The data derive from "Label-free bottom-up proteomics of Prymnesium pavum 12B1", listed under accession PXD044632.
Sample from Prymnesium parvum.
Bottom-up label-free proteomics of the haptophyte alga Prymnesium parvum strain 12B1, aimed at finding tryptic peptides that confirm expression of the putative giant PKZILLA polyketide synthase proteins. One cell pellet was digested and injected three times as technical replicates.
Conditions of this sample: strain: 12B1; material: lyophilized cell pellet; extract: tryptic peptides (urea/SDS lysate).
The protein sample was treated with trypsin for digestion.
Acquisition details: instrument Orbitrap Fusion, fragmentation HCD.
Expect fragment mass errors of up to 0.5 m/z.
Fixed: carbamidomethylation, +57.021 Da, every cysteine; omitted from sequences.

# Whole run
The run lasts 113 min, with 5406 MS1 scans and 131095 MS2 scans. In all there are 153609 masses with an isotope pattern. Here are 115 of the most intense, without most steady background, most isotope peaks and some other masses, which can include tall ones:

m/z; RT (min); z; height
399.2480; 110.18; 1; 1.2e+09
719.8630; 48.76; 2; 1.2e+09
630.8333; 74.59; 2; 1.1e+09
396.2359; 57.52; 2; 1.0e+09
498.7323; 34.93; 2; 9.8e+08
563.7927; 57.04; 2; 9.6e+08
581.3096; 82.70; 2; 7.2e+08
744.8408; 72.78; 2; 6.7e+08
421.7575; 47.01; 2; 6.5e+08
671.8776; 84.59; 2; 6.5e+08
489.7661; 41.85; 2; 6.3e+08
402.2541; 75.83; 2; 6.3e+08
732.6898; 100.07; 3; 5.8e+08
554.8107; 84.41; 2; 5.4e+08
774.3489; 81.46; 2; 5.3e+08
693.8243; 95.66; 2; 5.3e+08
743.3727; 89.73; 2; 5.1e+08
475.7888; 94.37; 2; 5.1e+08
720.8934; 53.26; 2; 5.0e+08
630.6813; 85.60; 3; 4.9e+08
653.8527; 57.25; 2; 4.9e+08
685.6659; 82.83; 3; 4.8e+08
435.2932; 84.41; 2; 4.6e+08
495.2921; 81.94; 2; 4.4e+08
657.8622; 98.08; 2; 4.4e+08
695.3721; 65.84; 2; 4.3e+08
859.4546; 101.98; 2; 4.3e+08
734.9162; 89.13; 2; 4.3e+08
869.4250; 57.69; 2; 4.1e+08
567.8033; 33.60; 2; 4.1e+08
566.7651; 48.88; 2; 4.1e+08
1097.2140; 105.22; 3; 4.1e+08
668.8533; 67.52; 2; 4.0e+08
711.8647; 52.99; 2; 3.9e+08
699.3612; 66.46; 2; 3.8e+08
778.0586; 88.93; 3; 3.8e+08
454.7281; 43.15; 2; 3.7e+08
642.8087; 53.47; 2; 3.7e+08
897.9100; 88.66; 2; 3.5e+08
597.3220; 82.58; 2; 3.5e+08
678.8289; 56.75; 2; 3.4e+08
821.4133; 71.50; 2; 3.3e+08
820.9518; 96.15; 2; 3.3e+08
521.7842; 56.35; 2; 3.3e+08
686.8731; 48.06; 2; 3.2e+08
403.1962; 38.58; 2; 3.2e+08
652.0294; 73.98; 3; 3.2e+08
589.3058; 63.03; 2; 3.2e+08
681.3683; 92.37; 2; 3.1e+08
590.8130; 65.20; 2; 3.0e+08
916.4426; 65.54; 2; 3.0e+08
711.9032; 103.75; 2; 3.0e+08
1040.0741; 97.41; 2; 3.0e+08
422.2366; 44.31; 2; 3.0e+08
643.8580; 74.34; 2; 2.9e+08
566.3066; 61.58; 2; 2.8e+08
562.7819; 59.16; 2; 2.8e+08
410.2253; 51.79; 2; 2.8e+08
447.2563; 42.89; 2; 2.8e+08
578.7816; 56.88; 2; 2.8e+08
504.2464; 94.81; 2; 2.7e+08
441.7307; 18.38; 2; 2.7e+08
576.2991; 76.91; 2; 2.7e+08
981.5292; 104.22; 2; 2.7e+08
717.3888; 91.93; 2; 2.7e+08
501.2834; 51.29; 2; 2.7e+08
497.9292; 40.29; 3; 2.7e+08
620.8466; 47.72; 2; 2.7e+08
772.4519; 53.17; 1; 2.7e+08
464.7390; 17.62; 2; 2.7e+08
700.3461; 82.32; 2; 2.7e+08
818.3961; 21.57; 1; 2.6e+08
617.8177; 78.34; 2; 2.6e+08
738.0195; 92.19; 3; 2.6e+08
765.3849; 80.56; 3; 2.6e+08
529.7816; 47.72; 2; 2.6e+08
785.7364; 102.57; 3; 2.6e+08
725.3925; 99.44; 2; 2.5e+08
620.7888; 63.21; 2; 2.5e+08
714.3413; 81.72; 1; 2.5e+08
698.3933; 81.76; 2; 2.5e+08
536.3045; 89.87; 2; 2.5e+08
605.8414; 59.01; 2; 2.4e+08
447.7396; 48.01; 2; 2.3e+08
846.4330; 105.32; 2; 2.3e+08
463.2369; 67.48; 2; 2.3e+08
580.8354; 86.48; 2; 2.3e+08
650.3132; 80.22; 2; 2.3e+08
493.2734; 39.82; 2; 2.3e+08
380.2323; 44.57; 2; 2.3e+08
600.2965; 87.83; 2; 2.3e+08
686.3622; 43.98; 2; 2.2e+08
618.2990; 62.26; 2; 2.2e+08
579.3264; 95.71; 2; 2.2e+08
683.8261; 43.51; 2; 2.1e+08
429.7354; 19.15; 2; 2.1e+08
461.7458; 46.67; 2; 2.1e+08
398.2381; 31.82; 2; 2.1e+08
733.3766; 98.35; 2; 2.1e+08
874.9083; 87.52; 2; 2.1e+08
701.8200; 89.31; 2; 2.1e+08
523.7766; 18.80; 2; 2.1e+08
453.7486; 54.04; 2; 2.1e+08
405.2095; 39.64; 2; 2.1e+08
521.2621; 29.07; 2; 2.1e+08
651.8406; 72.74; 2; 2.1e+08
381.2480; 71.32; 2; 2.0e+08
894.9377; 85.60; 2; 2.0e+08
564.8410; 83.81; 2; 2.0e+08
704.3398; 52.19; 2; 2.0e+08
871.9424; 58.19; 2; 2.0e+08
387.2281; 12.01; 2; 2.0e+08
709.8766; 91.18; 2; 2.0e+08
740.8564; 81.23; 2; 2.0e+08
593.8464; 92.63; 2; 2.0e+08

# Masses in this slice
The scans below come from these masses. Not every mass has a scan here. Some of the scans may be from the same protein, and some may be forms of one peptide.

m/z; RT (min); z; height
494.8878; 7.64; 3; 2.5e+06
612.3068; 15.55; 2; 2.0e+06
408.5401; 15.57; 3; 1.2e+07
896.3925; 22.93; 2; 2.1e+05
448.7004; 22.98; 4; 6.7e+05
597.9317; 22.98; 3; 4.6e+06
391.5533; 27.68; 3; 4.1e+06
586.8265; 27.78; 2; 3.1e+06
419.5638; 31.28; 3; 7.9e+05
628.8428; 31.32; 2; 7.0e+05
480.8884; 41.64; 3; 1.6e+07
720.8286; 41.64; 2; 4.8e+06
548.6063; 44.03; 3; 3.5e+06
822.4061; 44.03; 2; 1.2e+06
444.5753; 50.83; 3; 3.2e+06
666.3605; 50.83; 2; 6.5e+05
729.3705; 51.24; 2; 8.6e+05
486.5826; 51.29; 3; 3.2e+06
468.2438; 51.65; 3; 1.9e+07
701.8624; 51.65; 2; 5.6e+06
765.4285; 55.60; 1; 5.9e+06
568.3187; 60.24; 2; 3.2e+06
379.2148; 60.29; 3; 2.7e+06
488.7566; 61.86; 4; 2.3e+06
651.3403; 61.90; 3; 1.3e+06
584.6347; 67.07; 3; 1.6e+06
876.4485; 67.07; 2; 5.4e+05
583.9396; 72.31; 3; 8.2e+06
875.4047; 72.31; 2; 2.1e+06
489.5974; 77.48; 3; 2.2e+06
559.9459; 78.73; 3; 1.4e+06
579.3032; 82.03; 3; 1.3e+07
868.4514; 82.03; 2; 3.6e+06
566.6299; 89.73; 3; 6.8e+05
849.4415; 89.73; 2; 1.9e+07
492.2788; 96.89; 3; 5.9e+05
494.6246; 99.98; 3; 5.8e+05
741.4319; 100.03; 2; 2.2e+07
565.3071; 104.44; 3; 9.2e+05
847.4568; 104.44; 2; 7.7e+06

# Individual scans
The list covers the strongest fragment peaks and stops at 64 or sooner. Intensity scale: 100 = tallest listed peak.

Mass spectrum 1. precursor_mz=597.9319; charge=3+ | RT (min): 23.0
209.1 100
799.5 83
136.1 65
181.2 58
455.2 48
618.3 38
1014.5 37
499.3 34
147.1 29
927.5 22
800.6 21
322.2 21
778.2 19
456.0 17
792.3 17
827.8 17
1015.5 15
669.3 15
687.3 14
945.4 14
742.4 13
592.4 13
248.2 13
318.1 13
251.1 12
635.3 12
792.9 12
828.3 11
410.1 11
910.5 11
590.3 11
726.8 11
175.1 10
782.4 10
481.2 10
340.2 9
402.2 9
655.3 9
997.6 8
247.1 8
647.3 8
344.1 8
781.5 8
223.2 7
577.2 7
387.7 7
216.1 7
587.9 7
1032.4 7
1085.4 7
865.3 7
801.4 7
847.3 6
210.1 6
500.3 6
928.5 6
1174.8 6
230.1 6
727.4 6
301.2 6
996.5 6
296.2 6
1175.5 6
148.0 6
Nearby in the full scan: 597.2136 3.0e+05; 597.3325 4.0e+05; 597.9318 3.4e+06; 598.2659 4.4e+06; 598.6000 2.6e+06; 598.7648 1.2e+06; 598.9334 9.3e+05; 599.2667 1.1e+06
Sequence: HAMDYCSQGSRPPGTK [99%]
Peak labels:
209.1  b2
799.5  y8
136.1  Imm-Y
181.2  a2
455.2  b4
618.3  b5
1014.5  y10
499.3  y5
147.1  y1
927.5  y9
800.6  y8 iso1
322.2  b3-H2O
778.2  b6
792.3  y14++
827.8  y15++
1015.5  y10 iso1
669.3  y12++
742.4  y7
248.2  y2
910.5  y9-NH3
726.8  y13++
782.4  y8-NH3
481.2  y5-H2O
340.2  b3
402.2  y4
655.3  y6
647.3  b11++
781.5  y8-H2O
587.9  y11++
1032.4  b9-H2O
865.3  b7
847.3  b7-H2O
500.3  y5 iso1
928.5  y9 iso1
230.1  y2-H2O
996.5  y10-H2O

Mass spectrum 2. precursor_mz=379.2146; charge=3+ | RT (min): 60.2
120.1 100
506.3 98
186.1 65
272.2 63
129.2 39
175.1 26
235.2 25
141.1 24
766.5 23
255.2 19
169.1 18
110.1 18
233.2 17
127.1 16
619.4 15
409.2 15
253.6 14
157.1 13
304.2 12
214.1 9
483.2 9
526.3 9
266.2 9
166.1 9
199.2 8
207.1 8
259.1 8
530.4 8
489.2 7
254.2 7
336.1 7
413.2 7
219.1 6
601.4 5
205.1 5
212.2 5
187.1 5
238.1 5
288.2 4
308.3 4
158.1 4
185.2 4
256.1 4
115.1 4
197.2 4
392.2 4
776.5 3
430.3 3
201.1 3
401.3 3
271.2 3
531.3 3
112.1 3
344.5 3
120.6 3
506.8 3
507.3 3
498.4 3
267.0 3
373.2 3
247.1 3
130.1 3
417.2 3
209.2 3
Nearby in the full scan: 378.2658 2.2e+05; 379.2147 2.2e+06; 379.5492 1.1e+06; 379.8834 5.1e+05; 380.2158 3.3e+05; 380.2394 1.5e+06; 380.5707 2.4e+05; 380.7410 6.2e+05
Sequence: NVGVFLPHPR [99%]
Peak labels:
120.1  Imm-F
506.3  y4
186.1  a2
272.2  y2
175.1  y1
766.5  y6
255.2  y2-NH3
110.1  Imm-H
619.4  y5
409.2  y3
253.6  y4++
157.1  y1-H2O
214.1  b2
392.2  y3-NH3
271.2  b3

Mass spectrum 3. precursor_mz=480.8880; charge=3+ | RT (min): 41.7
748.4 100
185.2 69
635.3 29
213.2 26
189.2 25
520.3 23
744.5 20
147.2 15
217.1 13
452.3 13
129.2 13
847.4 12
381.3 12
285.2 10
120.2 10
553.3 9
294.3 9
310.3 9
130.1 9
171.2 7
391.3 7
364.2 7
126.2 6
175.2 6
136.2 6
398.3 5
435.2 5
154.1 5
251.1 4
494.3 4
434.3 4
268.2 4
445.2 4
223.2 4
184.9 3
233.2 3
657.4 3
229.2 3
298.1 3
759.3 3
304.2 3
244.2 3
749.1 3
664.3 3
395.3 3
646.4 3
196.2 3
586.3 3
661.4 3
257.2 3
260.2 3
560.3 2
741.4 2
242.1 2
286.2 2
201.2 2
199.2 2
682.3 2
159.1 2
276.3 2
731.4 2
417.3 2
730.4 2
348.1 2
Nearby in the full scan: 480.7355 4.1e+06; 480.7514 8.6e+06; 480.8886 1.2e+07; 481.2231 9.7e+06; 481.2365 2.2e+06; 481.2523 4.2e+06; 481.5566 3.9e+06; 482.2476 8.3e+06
Sequence: LFHCSNETGTFK [99%]
Peak labels:
147.2  y1
452.3  y4
129.2  y1-H2O
120.2  Imm-F
553.3  y5
294.3  y2
398.3  b3
233.2  a2
759.3  b6
395.3  y3
682.3  y6

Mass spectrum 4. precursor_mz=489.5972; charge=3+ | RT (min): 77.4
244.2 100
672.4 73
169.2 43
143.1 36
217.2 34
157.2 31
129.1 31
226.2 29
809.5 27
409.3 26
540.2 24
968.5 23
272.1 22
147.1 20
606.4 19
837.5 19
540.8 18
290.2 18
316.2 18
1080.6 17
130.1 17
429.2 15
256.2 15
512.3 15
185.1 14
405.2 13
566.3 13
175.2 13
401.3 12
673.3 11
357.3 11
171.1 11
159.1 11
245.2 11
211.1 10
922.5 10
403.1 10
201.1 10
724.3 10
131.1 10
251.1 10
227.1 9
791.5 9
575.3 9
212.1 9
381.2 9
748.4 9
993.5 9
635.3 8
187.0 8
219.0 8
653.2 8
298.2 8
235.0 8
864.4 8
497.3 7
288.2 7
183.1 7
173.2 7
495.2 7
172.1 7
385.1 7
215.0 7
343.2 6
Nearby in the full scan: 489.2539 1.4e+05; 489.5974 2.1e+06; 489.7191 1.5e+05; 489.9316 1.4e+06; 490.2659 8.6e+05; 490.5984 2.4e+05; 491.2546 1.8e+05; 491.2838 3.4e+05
Sequence: AAIMSALHPSMLPK [99%]
Peak labels:
244.2  y2
672.4  y6
143.1  b2
129.1  y1-H2O
226.2  y2-H2O
809.5  y7
147.1  y1
606.4  y11++
540.8  y10++
1080.6  y10
256.2  b3
405.2  y7++
673.3  y6 iso1
357.3  y3
922.5  y8
791.5  y7-H2O
575.3  y5
993.5  y9
497.3  y9++
288.2  y5++

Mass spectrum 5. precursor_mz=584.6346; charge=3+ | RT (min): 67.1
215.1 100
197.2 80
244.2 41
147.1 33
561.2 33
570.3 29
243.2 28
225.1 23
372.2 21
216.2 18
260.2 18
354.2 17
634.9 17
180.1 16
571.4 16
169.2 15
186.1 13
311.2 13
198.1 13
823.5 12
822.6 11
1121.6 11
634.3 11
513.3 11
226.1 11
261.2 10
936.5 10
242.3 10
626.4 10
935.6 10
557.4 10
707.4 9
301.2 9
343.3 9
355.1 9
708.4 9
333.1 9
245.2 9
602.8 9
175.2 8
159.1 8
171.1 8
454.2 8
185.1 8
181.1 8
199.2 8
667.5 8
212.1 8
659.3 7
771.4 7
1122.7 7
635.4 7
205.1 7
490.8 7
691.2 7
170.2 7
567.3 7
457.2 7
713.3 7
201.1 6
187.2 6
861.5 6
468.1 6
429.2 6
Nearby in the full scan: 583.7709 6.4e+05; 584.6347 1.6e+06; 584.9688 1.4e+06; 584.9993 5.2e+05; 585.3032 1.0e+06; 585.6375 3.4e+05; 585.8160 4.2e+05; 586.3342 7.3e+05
Sequence: EIEIM(ox)GQIDHPNVIK [99%]
Peak labels:
215.1  a2
147.1  y1
561.2  y10++
570.3  y5
243.2  b2
225.1  b2-H2O
372.2  b3
260.2  y2
354.2  b3-H2O or y6++
180.1  y3++
822.6  y7
634.3  y11++
242.3  y2-H2O
935.6  y8
707.4  y6

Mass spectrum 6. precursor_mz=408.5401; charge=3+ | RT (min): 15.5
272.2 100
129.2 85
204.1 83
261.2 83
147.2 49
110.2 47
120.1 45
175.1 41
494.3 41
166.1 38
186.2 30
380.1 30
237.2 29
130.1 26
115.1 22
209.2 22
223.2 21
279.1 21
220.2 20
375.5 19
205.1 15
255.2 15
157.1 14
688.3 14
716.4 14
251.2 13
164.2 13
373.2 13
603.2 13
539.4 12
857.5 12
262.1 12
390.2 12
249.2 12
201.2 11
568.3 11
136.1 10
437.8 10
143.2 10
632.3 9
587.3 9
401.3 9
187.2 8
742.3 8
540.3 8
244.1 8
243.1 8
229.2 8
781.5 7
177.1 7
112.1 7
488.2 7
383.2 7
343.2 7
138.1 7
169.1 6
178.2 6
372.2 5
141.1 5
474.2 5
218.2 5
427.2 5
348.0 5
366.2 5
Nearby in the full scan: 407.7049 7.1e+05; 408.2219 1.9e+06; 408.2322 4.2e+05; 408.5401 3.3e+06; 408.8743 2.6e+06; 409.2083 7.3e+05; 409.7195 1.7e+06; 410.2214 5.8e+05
Sequence: VHLDSDREPR [99%]
Peak labels:
272.2  y2
110.2  Imm-H
175.1  y1
494.3  y8++
380.1  y6++
237.2  b2
209.2  a2
279.1  y4++
255.2  y2-NH3
157.1  y1-H2O
539.4  y4-H2O
201.2  y3++
437.8  y7++
401.3  y3
383.2  y3-H2O

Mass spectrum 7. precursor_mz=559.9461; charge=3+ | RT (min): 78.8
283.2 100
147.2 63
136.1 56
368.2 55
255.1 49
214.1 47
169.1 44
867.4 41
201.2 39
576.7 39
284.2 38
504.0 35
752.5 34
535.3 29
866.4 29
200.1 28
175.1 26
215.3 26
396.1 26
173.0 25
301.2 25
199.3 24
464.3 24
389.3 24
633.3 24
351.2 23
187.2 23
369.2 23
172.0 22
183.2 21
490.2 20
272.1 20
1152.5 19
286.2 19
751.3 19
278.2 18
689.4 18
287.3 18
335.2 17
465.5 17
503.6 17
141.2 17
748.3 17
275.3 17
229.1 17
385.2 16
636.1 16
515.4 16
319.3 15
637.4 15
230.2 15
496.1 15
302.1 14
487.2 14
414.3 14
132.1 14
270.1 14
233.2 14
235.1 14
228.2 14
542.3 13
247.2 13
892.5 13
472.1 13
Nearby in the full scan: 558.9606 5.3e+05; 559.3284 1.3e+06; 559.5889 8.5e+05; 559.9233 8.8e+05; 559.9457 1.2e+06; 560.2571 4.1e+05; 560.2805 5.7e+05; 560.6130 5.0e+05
Sequence: EGNLLGDLDDTPYKK [99%]
Peak labels:
283.2  b3-H2O
147.2  y1
136.1  Imm-Y
169.1  b2-H2O
576.7  y10++
535.3  y4
866.4  y7
301.2  b3
464.3  b9++
633.3  y11++
187.2  b2
490.2  y8++
751.3  y6
689.4  y12++
275.3  y2
414.3  b4

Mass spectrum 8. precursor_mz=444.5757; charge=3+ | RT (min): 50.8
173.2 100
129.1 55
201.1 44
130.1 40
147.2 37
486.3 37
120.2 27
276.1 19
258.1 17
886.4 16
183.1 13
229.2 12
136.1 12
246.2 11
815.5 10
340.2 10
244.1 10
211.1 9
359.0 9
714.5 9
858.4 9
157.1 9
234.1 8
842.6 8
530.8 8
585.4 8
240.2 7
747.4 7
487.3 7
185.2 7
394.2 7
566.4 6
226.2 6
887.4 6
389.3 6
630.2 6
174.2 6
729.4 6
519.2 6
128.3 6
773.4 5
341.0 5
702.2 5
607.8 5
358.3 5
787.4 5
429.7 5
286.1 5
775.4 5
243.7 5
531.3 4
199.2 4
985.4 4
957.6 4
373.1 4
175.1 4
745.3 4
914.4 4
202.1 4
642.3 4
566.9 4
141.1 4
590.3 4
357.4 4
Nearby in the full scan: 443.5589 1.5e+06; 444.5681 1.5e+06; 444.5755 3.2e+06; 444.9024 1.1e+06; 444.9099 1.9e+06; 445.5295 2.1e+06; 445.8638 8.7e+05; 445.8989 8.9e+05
Sequence: VENFKEVPLEK [99%]
Peak labels:
129.1  y1-H2O
201.1  a2
147.2  y1
486.3  y4
120.2  Imm-F
276.1  y2
258.1  y2-H2O
229.2  b2
211.1  b2-H2O
714.5  y6
842.6  y7
585.4  y5
747.4  b6
487.3  y4 iso1
389.3  y3
729.4  b6-H2O
243.7  y4++

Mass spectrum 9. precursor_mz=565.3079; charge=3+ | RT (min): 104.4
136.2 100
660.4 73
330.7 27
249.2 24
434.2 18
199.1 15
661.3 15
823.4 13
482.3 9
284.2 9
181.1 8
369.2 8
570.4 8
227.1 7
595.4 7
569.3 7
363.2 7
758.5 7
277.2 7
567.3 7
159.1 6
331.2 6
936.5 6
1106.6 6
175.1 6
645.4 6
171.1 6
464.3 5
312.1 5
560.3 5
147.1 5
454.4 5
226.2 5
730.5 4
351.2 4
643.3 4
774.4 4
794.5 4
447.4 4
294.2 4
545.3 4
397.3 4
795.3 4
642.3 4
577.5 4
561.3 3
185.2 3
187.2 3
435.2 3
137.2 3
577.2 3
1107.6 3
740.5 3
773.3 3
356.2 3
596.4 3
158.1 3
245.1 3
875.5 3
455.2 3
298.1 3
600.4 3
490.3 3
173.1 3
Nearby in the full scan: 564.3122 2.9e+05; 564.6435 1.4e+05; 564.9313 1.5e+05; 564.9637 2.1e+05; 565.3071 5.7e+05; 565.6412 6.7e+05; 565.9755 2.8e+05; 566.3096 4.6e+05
Sequence: LYPTIGLLYPEATSR [99%]
Peak labels:
136.2  Imm-Y
660.4  y6
330.7  y6++
249.2  a2
434.2  y4
661.3  y6 iso1
823.4  y7
570.4  b5-H2O
363.2  y3
758.5  b7
277.2  b2
936.5  y8
1106.6  y10
175.1  y1
645.4  b6
643.3  y6-NH3
642.3  y6-H2O
435.2  y4 iso1
1107.6  y10 iso1
356.2  b3-H2O
158.1  y1-NH3

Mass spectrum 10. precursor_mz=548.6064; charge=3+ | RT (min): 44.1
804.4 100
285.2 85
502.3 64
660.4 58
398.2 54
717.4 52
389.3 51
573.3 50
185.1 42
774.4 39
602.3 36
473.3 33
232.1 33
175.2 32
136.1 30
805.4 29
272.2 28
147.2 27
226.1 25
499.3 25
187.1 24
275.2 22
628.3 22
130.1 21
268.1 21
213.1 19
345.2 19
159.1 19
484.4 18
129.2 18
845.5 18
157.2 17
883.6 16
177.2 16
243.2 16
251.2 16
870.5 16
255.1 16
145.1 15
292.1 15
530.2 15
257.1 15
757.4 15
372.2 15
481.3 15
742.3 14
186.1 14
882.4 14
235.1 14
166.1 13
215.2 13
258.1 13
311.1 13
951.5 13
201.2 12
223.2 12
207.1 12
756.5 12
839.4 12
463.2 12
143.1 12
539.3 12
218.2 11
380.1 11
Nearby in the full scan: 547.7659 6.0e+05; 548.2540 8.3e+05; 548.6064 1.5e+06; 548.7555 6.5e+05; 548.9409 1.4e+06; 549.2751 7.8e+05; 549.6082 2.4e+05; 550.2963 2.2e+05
Sequence: FHITENQNSAINGAK [99%]
Peak labels:
285.2  b2
502.3  y5
660.4  y7
398.2  b3
389.3  y4
573.3  y6 or y11++
774.4  y8
147.2  y1
499.3  b4
275.2  y3
628.3  b5 or b11++
130.1  y1-NH3
484.4  y5-H2O or b8-NH3++
870.5  b7
257.1  a2 or y3-H2O
757.4  y8-NH3
481.3  b4-H2O
742.3  b6
201.2  y2-NH3
143.1  b2++
218.2  y2

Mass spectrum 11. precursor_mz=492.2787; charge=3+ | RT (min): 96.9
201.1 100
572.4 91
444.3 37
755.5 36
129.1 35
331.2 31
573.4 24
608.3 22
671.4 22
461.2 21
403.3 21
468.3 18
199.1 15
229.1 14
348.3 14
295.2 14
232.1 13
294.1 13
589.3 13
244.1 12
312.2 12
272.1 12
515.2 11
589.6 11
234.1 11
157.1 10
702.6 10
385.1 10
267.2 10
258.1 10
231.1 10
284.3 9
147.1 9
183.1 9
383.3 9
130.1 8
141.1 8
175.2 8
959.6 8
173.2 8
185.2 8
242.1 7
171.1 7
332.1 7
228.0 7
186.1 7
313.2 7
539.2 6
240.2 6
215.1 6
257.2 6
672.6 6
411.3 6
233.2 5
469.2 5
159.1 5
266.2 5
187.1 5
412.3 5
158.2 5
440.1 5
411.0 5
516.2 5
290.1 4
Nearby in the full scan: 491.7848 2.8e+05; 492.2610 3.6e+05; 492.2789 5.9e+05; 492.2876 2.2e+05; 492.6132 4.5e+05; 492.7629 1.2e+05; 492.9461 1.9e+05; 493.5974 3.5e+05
Sequence: ECLLSGLLSVAGKK [99%]
Peak labels:
572.4  b11++
755.5  b7-H2O
129.1  y1-H2O
403.3  y4 or b3
295.2  y6++
589.3  y6
272.1  b2-H2O
702.6  y7
258.1  y2-NH3
147.1  y1
959.6  y10
257.2  y2-H2O
290.1  b2

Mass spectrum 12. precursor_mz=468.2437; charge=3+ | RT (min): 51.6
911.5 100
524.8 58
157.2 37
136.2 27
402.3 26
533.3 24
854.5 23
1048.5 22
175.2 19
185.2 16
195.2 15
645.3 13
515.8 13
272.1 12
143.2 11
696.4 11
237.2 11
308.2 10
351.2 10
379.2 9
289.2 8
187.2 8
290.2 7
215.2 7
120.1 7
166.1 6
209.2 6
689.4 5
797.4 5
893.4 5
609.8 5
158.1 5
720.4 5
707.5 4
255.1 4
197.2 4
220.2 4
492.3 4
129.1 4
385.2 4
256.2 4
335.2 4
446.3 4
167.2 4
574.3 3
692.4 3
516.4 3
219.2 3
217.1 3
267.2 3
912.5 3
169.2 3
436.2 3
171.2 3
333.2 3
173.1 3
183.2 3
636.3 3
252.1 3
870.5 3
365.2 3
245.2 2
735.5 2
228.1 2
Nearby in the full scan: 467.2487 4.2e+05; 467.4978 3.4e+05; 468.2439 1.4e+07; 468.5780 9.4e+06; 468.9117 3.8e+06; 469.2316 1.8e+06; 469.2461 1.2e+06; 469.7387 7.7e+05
Sequence: LAAVHGGTYMLNR [99%]
Peak labels:
911.5  y8
524.8  y9++
157.2  a2 or y1-H2O
136.2  Imm-Y
402.3  y3
533.3  y4
854.5  y7
1048.5  y9
175.2  y1
185.2  b2
645.3  y12++
515.8  y9-H2O++
272.1  y2-NH3
696.4  y5
289.2  y2
689.4  b8-H2O
797.4  y6
893.4  y8-H2O
609.8  y11++
707.5  b8
492.3  b5
385.2  y3-NH3
574.3  y10++
912.5  y8 iso1
870.5  b9
228.1  a3

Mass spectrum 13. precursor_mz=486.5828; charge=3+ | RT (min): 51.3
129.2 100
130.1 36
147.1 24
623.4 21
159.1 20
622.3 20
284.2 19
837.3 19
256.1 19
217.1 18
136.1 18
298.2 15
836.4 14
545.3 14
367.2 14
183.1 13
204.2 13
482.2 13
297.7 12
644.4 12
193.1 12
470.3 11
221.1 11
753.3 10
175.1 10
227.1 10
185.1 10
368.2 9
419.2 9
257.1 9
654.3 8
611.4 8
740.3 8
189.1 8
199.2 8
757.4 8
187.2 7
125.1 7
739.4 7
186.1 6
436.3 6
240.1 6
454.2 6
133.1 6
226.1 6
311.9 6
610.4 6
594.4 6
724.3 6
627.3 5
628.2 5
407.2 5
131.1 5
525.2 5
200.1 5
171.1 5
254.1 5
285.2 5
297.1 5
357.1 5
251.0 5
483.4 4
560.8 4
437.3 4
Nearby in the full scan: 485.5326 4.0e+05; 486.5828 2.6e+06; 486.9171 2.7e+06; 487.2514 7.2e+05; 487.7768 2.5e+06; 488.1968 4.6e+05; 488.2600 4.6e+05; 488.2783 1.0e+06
Sequence: (pyro)-QVKPWPEKDYGK [99%]
Peak labels:
129.2  y1-H2O
147.1  y1
159.1  Imm-W
622.3  b5
136.1  Imm-Y
836.4  y7
367.2  y3
183.1  a2
204.2  y2
482.2  y4
193.1  b2-H2O
739.4  y6
436.3  b4
610.4  y5
594.4  a5

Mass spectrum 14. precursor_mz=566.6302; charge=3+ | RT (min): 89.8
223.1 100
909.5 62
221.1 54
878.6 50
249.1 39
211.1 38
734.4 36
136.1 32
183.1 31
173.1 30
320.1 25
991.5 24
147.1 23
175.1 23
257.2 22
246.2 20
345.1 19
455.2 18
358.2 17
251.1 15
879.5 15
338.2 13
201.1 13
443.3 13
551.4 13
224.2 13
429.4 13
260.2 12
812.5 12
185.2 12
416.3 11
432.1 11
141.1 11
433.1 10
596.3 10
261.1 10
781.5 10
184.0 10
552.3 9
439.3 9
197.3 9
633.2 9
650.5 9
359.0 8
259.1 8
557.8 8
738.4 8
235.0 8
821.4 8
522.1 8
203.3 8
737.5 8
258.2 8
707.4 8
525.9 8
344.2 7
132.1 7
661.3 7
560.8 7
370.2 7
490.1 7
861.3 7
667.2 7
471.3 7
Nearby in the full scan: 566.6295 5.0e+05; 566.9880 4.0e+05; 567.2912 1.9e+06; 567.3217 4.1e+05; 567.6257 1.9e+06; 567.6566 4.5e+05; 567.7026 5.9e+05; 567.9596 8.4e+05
Sequence: SYSIGAQLGSGNFAVVK [99%]
Peak labels:
223.1  a2
878.6  y9
734.4  y7
136.1  Imm-Y
173.1  y3++
320.1  b3-H2O
991.5  y10
147.1  y1
246.2  y2
345.1  y3
251.1  b2
879.5  y9 iso1
338.2  b3
551.4  y11-H2O++ or a6
416.3  y4
596.3  y12++
439.3  b9++
821.4  y8
707.4  b7
490.1  b5-H2O

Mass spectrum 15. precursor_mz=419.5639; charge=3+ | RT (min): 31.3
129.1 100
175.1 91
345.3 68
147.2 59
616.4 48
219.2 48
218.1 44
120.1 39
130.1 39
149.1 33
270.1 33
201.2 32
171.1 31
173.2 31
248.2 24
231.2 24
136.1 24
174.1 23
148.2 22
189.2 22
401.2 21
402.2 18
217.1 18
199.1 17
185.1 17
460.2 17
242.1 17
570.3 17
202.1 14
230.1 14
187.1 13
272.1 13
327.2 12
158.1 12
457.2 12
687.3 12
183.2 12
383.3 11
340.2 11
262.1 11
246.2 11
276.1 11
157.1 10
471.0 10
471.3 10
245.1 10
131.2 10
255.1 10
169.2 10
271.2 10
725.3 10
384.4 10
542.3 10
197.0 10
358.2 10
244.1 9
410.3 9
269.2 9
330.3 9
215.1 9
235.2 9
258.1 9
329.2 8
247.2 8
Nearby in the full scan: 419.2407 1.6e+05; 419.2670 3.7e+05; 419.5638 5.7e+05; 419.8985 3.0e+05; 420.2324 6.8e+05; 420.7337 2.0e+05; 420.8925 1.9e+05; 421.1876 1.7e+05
Sequence: LKGGDVAGVDPTK [99%]
Peak labels:
129.1  y1-H2O
345.3  y3
147.2  y1
616.4  y6
173.2  y3++
248.2  y2
460.2  y4
242.1  b2
570.3  b6
687.3  y7
471.3  b5

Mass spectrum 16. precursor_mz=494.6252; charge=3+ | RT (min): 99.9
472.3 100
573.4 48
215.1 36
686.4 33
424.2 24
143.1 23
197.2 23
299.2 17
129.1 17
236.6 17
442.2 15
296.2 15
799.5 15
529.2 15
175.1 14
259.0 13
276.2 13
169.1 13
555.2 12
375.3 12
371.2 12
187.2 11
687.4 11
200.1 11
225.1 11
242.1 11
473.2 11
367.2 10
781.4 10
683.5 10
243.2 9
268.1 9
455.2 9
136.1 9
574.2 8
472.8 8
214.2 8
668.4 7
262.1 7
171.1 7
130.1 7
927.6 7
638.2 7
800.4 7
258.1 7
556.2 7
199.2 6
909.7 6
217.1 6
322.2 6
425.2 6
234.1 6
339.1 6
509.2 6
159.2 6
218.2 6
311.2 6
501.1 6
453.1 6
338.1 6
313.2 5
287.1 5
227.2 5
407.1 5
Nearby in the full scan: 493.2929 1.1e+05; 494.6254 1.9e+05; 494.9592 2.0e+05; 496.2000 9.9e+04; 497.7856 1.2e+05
Sequence: ELAAGLQLLTPVTR [99%]
Peak labels:
472.3  y4
573.4  y5
215.1  a2
686.4  y6
424.2  b5-H2O
442.2  b5
296.2  b3-H2O
799.5  y7
175.1  y1
276.2  y2
375.3  y3
687.4  y6 iso1
225.1  b2-H2O
367.2  b4-H2O
683.5  b7
574.2  y5 iso1
927.6  y8
800.4  y7 iso1
258.1  y2-H2O
425.2  b5-H2O iso1
287.1  y5++

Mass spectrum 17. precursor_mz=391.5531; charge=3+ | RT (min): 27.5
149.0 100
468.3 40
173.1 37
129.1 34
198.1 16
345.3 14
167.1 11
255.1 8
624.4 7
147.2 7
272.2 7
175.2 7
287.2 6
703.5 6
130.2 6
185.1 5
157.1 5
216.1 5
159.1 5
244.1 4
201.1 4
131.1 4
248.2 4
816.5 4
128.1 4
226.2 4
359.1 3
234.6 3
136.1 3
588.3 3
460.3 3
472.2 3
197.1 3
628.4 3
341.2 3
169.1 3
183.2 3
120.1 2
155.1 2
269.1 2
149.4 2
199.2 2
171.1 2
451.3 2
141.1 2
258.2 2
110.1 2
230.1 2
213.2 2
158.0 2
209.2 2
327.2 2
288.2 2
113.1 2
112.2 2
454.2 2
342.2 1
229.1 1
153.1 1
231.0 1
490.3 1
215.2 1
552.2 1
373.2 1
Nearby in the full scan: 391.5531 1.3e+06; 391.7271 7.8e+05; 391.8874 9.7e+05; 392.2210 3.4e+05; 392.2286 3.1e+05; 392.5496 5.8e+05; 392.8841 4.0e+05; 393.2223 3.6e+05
Sequence: TVGVIDKDPTK [99%]
Peak labels:
173.1  a2
129.1  y1-H2O
345.3  y3
147.2  y1
703.5  y6
201.1  b2
248.2  y2
816.5  y7
588.3  y5
460.3  y4
183.2  b2-H2O
258.2  b3

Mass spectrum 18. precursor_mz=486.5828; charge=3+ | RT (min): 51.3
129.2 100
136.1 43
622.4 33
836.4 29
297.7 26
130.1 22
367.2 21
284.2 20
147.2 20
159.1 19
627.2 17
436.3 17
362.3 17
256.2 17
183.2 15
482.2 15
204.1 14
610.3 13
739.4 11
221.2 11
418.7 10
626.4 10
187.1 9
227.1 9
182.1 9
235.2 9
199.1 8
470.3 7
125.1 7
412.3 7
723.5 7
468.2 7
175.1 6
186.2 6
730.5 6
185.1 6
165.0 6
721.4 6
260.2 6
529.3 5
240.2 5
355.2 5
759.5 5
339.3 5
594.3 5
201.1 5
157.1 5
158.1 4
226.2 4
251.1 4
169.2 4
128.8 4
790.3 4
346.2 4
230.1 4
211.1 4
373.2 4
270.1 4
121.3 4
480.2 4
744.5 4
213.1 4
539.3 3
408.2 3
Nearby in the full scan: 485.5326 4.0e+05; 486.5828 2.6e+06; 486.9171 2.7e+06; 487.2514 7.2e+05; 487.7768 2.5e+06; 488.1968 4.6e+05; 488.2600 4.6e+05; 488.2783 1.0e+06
Same precursor as scan 13 and at about the same time. The peaks in common include scan 13's b5, y1, y2, y3, y4, y5, y6 and y7.
Sequence: (pyro)-QVKPWPEKDYGK [99%]
Peak labels:
129.2  y1-H2O
136.1  Imm-Y
622.4  b5
836.4  y7
367.2  y3
147.2  y1
159.1  Imm-W
436.3  b4
183.2  a2
482.2  y4
204.1  y2
610.3  y5
739.4  y6
418.7  y7++
187.1  y2-NH3
186.2  y2-H2O
721.4  y6-H2O
339.3  b3
211.1  b2

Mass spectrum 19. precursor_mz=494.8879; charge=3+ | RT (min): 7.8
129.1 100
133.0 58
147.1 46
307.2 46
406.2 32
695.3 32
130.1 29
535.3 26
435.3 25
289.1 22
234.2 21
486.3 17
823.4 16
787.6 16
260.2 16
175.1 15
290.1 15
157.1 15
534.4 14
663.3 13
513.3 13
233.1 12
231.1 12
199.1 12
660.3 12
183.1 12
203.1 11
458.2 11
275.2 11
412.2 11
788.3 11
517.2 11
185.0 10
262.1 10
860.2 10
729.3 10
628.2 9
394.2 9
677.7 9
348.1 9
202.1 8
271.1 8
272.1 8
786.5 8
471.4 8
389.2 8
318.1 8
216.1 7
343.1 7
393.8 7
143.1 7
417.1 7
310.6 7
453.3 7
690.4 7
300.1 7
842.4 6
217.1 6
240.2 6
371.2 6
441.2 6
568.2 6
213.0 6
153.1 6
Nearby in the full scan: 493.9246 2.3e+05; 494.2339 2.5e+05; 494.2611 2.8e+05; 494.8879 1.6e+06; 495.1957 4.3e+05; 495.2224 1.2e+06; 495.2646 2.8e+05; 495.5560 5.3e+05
Sequence: none found

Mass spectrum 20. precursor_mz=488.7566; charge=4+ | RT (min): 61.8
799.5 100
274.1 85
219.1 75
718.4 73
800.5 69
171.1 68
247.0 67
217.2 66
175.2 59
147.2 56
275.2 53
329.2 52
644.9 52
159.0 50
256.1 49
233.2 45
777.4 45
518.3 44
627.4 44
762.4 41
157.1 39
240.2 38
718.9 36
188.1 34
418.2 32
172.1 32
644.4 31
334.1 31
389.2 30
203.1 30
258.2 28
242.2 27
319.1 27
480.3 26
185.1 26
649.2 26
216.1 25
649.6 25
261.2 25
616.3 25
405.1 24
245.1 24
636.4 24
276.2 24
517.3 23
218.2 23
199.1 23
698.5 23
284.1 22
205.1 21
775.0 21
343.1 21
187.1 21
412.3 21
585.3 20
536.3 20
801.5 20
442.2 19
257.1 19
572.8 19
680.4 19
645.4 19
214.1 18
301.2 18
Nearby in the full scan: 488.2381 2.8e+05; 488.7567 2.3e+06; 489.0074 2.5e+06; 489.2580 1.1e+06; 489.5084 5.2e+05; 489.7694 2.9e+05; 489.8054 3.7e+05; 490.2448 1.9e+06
Sequence: ASDMLFGSSEKPSVQLKK [99%]
Peak labels:
799.5  y7
274.1  b3
147.2  y1
275.2  y2
159.0  b2
256.1  b3-H2O
518.3  b5
718.9  b14++
644.4  y12++
258.2  y2-NH3
616.3  y11++
405.1  b4
572.8  y10++

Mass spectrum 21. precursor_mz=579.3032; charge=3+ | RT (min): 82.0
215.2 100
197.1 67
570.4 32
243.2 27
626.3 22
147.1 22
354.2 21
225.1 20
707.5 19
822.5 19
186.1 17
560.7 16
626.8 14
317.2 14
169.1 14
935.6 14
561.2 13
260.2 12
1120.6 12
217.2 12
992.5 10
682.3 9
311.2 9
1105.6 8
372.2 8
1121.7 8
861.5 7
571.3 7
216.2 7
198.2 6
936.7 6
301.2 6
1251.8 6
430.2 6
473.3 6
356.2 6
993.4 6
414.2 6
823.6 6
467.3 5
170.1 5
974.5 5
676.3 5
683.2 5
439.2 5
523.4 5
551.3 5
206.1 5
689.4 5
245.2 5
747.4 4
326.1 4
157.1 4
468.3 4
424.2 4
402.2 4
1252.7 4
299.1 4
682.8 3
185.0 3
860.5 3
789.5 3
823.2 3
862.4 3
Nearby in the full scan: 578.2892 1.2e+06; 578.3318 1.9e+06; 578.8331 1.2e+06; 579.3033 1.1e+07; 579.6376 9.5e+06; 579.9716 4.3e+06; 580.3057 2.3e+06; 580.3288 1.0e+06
Compared with scan 5, the neutral mass is about 15.99 Da lighter. The peaks in common include scan 5's b3, y1, y2, y5, y6, y7, y8 and y10++. Shifted by that mass, divided by the ion's charge: that scan's y11++ to 626.3.
Sequence: EIEIMGQIDHPNVIK [99%]
Peak labels:
215.2  a2
570.4  y5
243.2  b2
626.3  y11++
147.1  y1
354.2  b3-H2O
225.1  b2-H2O
707.5  y6
822.5  y7
560.7  y10++
935.6  y8
260.2  y2
1120.6  y10
372.2  b3
1121.7  y10 iso1
571.3  y5 iso1
936.7  y8 iso1
1251.8  y11
473.3  y4
467.3  b4-H2O
747.4  y13++
1252.7  y11 iso1

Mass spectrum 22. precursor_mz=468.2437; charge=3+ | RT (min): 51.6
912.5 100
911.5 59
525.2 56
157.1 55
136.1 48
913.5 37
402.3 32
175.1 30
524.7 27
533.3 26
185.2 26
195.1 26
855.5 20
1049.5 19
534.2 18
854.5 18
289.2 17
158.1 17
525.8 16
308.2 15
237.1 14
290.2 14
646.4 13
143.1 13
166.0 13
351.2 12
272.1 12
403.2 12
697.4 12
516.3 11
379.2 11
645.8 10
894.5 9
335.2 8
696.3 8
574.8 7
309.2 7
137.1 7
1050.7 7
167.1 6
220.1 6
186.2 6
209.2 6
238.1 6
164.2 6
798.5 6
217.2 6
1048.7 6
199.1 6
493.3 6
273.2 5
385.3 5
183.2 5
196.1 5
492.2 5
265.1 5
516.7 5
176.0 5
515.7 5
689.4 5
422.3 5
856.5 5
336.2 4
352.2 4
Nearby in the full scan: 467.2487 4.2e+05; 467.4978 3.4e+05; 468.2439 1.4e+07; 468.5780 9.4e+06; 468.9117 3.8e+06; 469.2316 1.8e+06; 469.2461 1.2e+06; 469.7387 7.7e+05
Same precursor as scan 12 and at about the same time. Shared peaks include that scan's y1, y2, y3, y4, y5, y7, y8 and y9++.
Sequence: LAAVHGGTYMLNR [99%]
Peak labels:
911.5  y8
525.2  y9++
157.1  a2 or y1-H2O
136.1  Imm-Y
402.3  y3
175.1  y1
533.3  y4
185.2  b2
854.5  y7
289.2  y2
272.1  y2-NH3
403.2  y3 iso1
696.3  y5
385.3  y3-NH3
689.4  b8-H2O

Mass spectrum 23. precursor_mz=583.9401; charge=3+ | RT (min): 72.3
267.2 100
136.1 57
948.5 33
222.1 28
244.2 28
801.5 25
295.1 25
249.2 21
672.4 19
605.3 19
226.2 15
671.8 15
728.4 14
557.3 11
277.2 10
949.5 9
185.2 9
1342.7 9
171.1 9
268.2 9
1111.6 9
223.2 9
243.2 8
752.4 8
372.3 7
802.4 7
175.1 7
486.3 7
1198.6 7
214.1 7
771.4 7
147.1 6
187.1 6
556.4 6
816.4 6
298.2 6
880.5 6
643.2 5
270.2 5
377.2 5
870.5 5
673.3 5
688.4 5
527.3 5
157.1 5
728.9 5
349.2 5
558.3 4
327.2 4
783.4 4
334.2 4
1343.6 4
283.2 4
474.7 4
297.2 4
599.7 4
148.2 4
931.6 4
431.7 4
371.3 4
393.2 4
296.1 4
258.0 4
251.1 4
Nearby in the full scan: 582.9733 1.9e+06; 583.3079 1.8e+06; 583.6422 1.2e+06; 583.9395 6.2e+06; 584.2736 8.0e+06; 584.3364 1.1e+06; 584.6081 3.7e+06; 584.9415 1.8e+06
Sequence: MYLGSSYFEDANKPK [99%]
Peak labels:
267.2  a2
136.1  Imm-Y
948.5  y8
244.2  y2
801.5  y7
295.1  b2
672.4  y6
226.2  y2-H2O
671.8  y12++
728.4  y13++
557.3  y5
1342.7  y12
1111.6  y9
372.3  y3
486.3  y4
1198.6  y10
147.1  y1
556.4  y9++
673.3  y6 iso1
558.3  y5 iso1
1343.6  y12 iso1
474.7  y8++
599.7  y10++

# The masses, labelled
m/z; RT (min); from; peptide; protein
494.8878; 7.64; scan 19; not assigned; -
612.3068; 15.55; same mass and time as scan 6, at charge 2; VHLDSDREPR; HP domain-containing protein (A0AB34JQ23)
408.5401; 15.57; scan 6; VHLDSDREPR; HP domain-containing protein (A0AB34JQ23)
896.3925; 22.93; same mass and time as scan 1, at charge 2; HAMDYCSQGSRPPGTK; HP domain-containing protein (A0AB34JQ23)
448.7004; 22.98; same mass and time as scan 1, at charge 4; HAMDYCSQGSRPPGTK; HP domain-containing protein (A0AB34JQ23)
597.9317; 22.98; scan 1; HAMDYCSQGSRPPGTK; HP domain-containing protein (A0AB34JQ23)
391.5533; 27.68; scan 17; TVGVIDKDPTK; Aldehyde-alcohol dehydrogenase (A0AB34JLU9)
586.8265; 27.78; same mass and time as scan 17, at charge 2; TVGVIDKDPTK; Aldehyde-alcohol dehydrogenase (A0AB34JLU9)
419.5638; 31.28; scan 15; LKGGDVAGVDPTK; HP domain-containing protein (A0AB34JQ23)
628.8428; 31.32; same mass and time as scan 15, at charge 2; LKGGDVAGVDPTK; HP domain-containing protein (A0AB34JQ23)
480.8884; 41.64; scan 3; LFHCSNETGTFK; HP domain-containing protein (A0AB34JQ23)
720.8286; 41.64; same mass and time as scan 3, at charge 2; LFHCSNETGTFK; HP domain-containing protein (A0AB34JQ23)
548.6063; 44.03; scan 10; FHITENQNSAINGAK; Fimbrin (A0AB34JAL3)
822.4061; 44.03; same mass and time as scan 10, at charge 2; FHITENQNSAINGAK; Fimbrin (A0AB34JAL3)
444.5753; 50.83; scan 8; VENFKEVPLEK; HP domain-containing protein (A0AB34JQ23)
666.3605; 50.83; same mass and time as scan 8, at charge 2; VENFKEVPLEK; HP domain-containing protein (A0AB34JQ23)
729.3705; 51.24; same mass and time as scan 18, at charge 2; (pyro)-QVKPWPEKDYGK; HP domain-containing protein (A0AB34JQ23)
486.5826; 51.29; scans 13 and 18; (pyro)-QVKPWPEKDYGK; HP domain-containing protein (A0AB34JQ23)
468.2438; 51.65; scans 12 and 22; LAAVHGGTYMLNR; Rab GDP dissociation inhibitor (A0AB34JPE9)
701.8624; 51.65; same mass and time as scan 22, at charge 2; LAAVHGGTYMLNR; Rab GDP dissociation inhibitor (A0AB34JPE9)
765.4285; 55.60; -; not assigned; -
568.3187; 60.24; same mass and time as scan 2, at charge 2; NVGVFLPHPR; Aldehyde-alcohol dehydrogenase (A0AB34JLU9)
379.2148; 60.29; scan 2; NVGVFLPHPR; Aldehyde-alcohol dehydrogenase (A0AB34JLU9)
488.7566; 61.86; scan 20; ASDMLFGSSEKPSVQLKK; Uncharacterized protein (A0AB34JQK4)
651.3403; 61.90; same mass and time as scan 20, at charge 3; ASDMLFGSSEKPSVQLKK; Uncharacterized protein (A0AB34JQK4)
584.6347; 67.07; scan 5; EIEIM(ox)GQIDHPNVIK; Protein kinase domain-containing protein (A0AB34K279)
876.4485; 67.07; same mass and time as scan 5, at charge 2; EIEIM(ox)GQIDHPNVIK; Protein kinase domain-containing protein (A0AB34K279)
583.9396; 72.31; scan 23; MYLGSSYFEDANKPK; Uncharacterized protein (A0AB34K125)
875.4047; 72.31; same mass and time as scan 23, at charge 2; MYLGSSYFEDANKPK; Uncharacterized protein (A0AB34K125)
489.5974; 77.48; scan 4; AAIMSALHPSMLPK; Phospholipid/glycerol acyltransferase domain-containing protein (A0AB34IXA8)
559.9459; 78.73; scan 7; EGNLLGDLDDTPYKK; VPS10 domain-containing protein (A0AB34K329)
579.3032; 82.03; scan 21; EIEIMGQIDHPNVIK; Protein kinase domain-containing protein (A0AB34K279)
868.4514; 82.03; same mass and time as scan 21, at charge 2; EIEIMGQIDHPNVIK; Protein kinase domain-containing protein (A0AB34K279)
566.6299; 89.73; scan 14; SYSIGAQLGSGNFAVVK; Protein kinase domain-containing protein (A0AB34K279)
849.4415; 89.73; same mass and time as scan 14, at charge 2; SYSIGAQLGSGNFAVVK; Protein kinase domain-containing protein (A0AB34K279)
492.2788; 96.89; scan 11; ECLLSGLLSVAGKK; Rab GDP dissociation inhibitor (A0AB34JPE9)
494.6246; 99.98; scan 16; ELAAGLQLLTPVTR; Rab GDP dissociation inhibitor (A0AB34JPE9)
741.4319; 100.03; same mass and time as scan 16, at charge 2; ELAAGLQLLTPVTR; Rab GDP dissociation inhibitor (A0AB34JPE9)
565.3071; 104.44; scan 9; LYPTIGLLYPEATSR; V-type proton ATPase subunit (A0AB34JRY3)
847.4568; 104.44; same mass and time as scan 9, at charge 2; LYPTIGLLYPEATSR; V-type proton ATPase subunit (A0AB34JRY3)

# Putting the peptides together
- Scans 1, 3, 6, 8, 13, 15 and 18: 6 peptides of HP domain-containing protein (AB1Y20_017897, A0AB34JQ23). These scans cover residues 40-51, 318-333, 414-424, 625-646 and 786-798 of its 837 residues.
- Scans 2 and 17: 2 peptides of Aldehyde-alcohol dehydrogenase (AB1Y20_021658, A0AB34JLU9). These scans cover residues 84-94 and 131-140 of its 874 residues.
- Scans 5, 14 and 21: 2 peptides of Protein kinase domain-containing protein (AB1Y20_015708, A0AB34K279). These scans cover residues 12-28 and 58-72 of its 312 residues.
- Scans 11, 12, 16 and 22: 3 peptides of Rab GDP dissociation inhibitor (AB1Y20_017789, A0AB34JPE9). These scans cover residues 23-36, 259-271 and 402-415 of its 475 residues.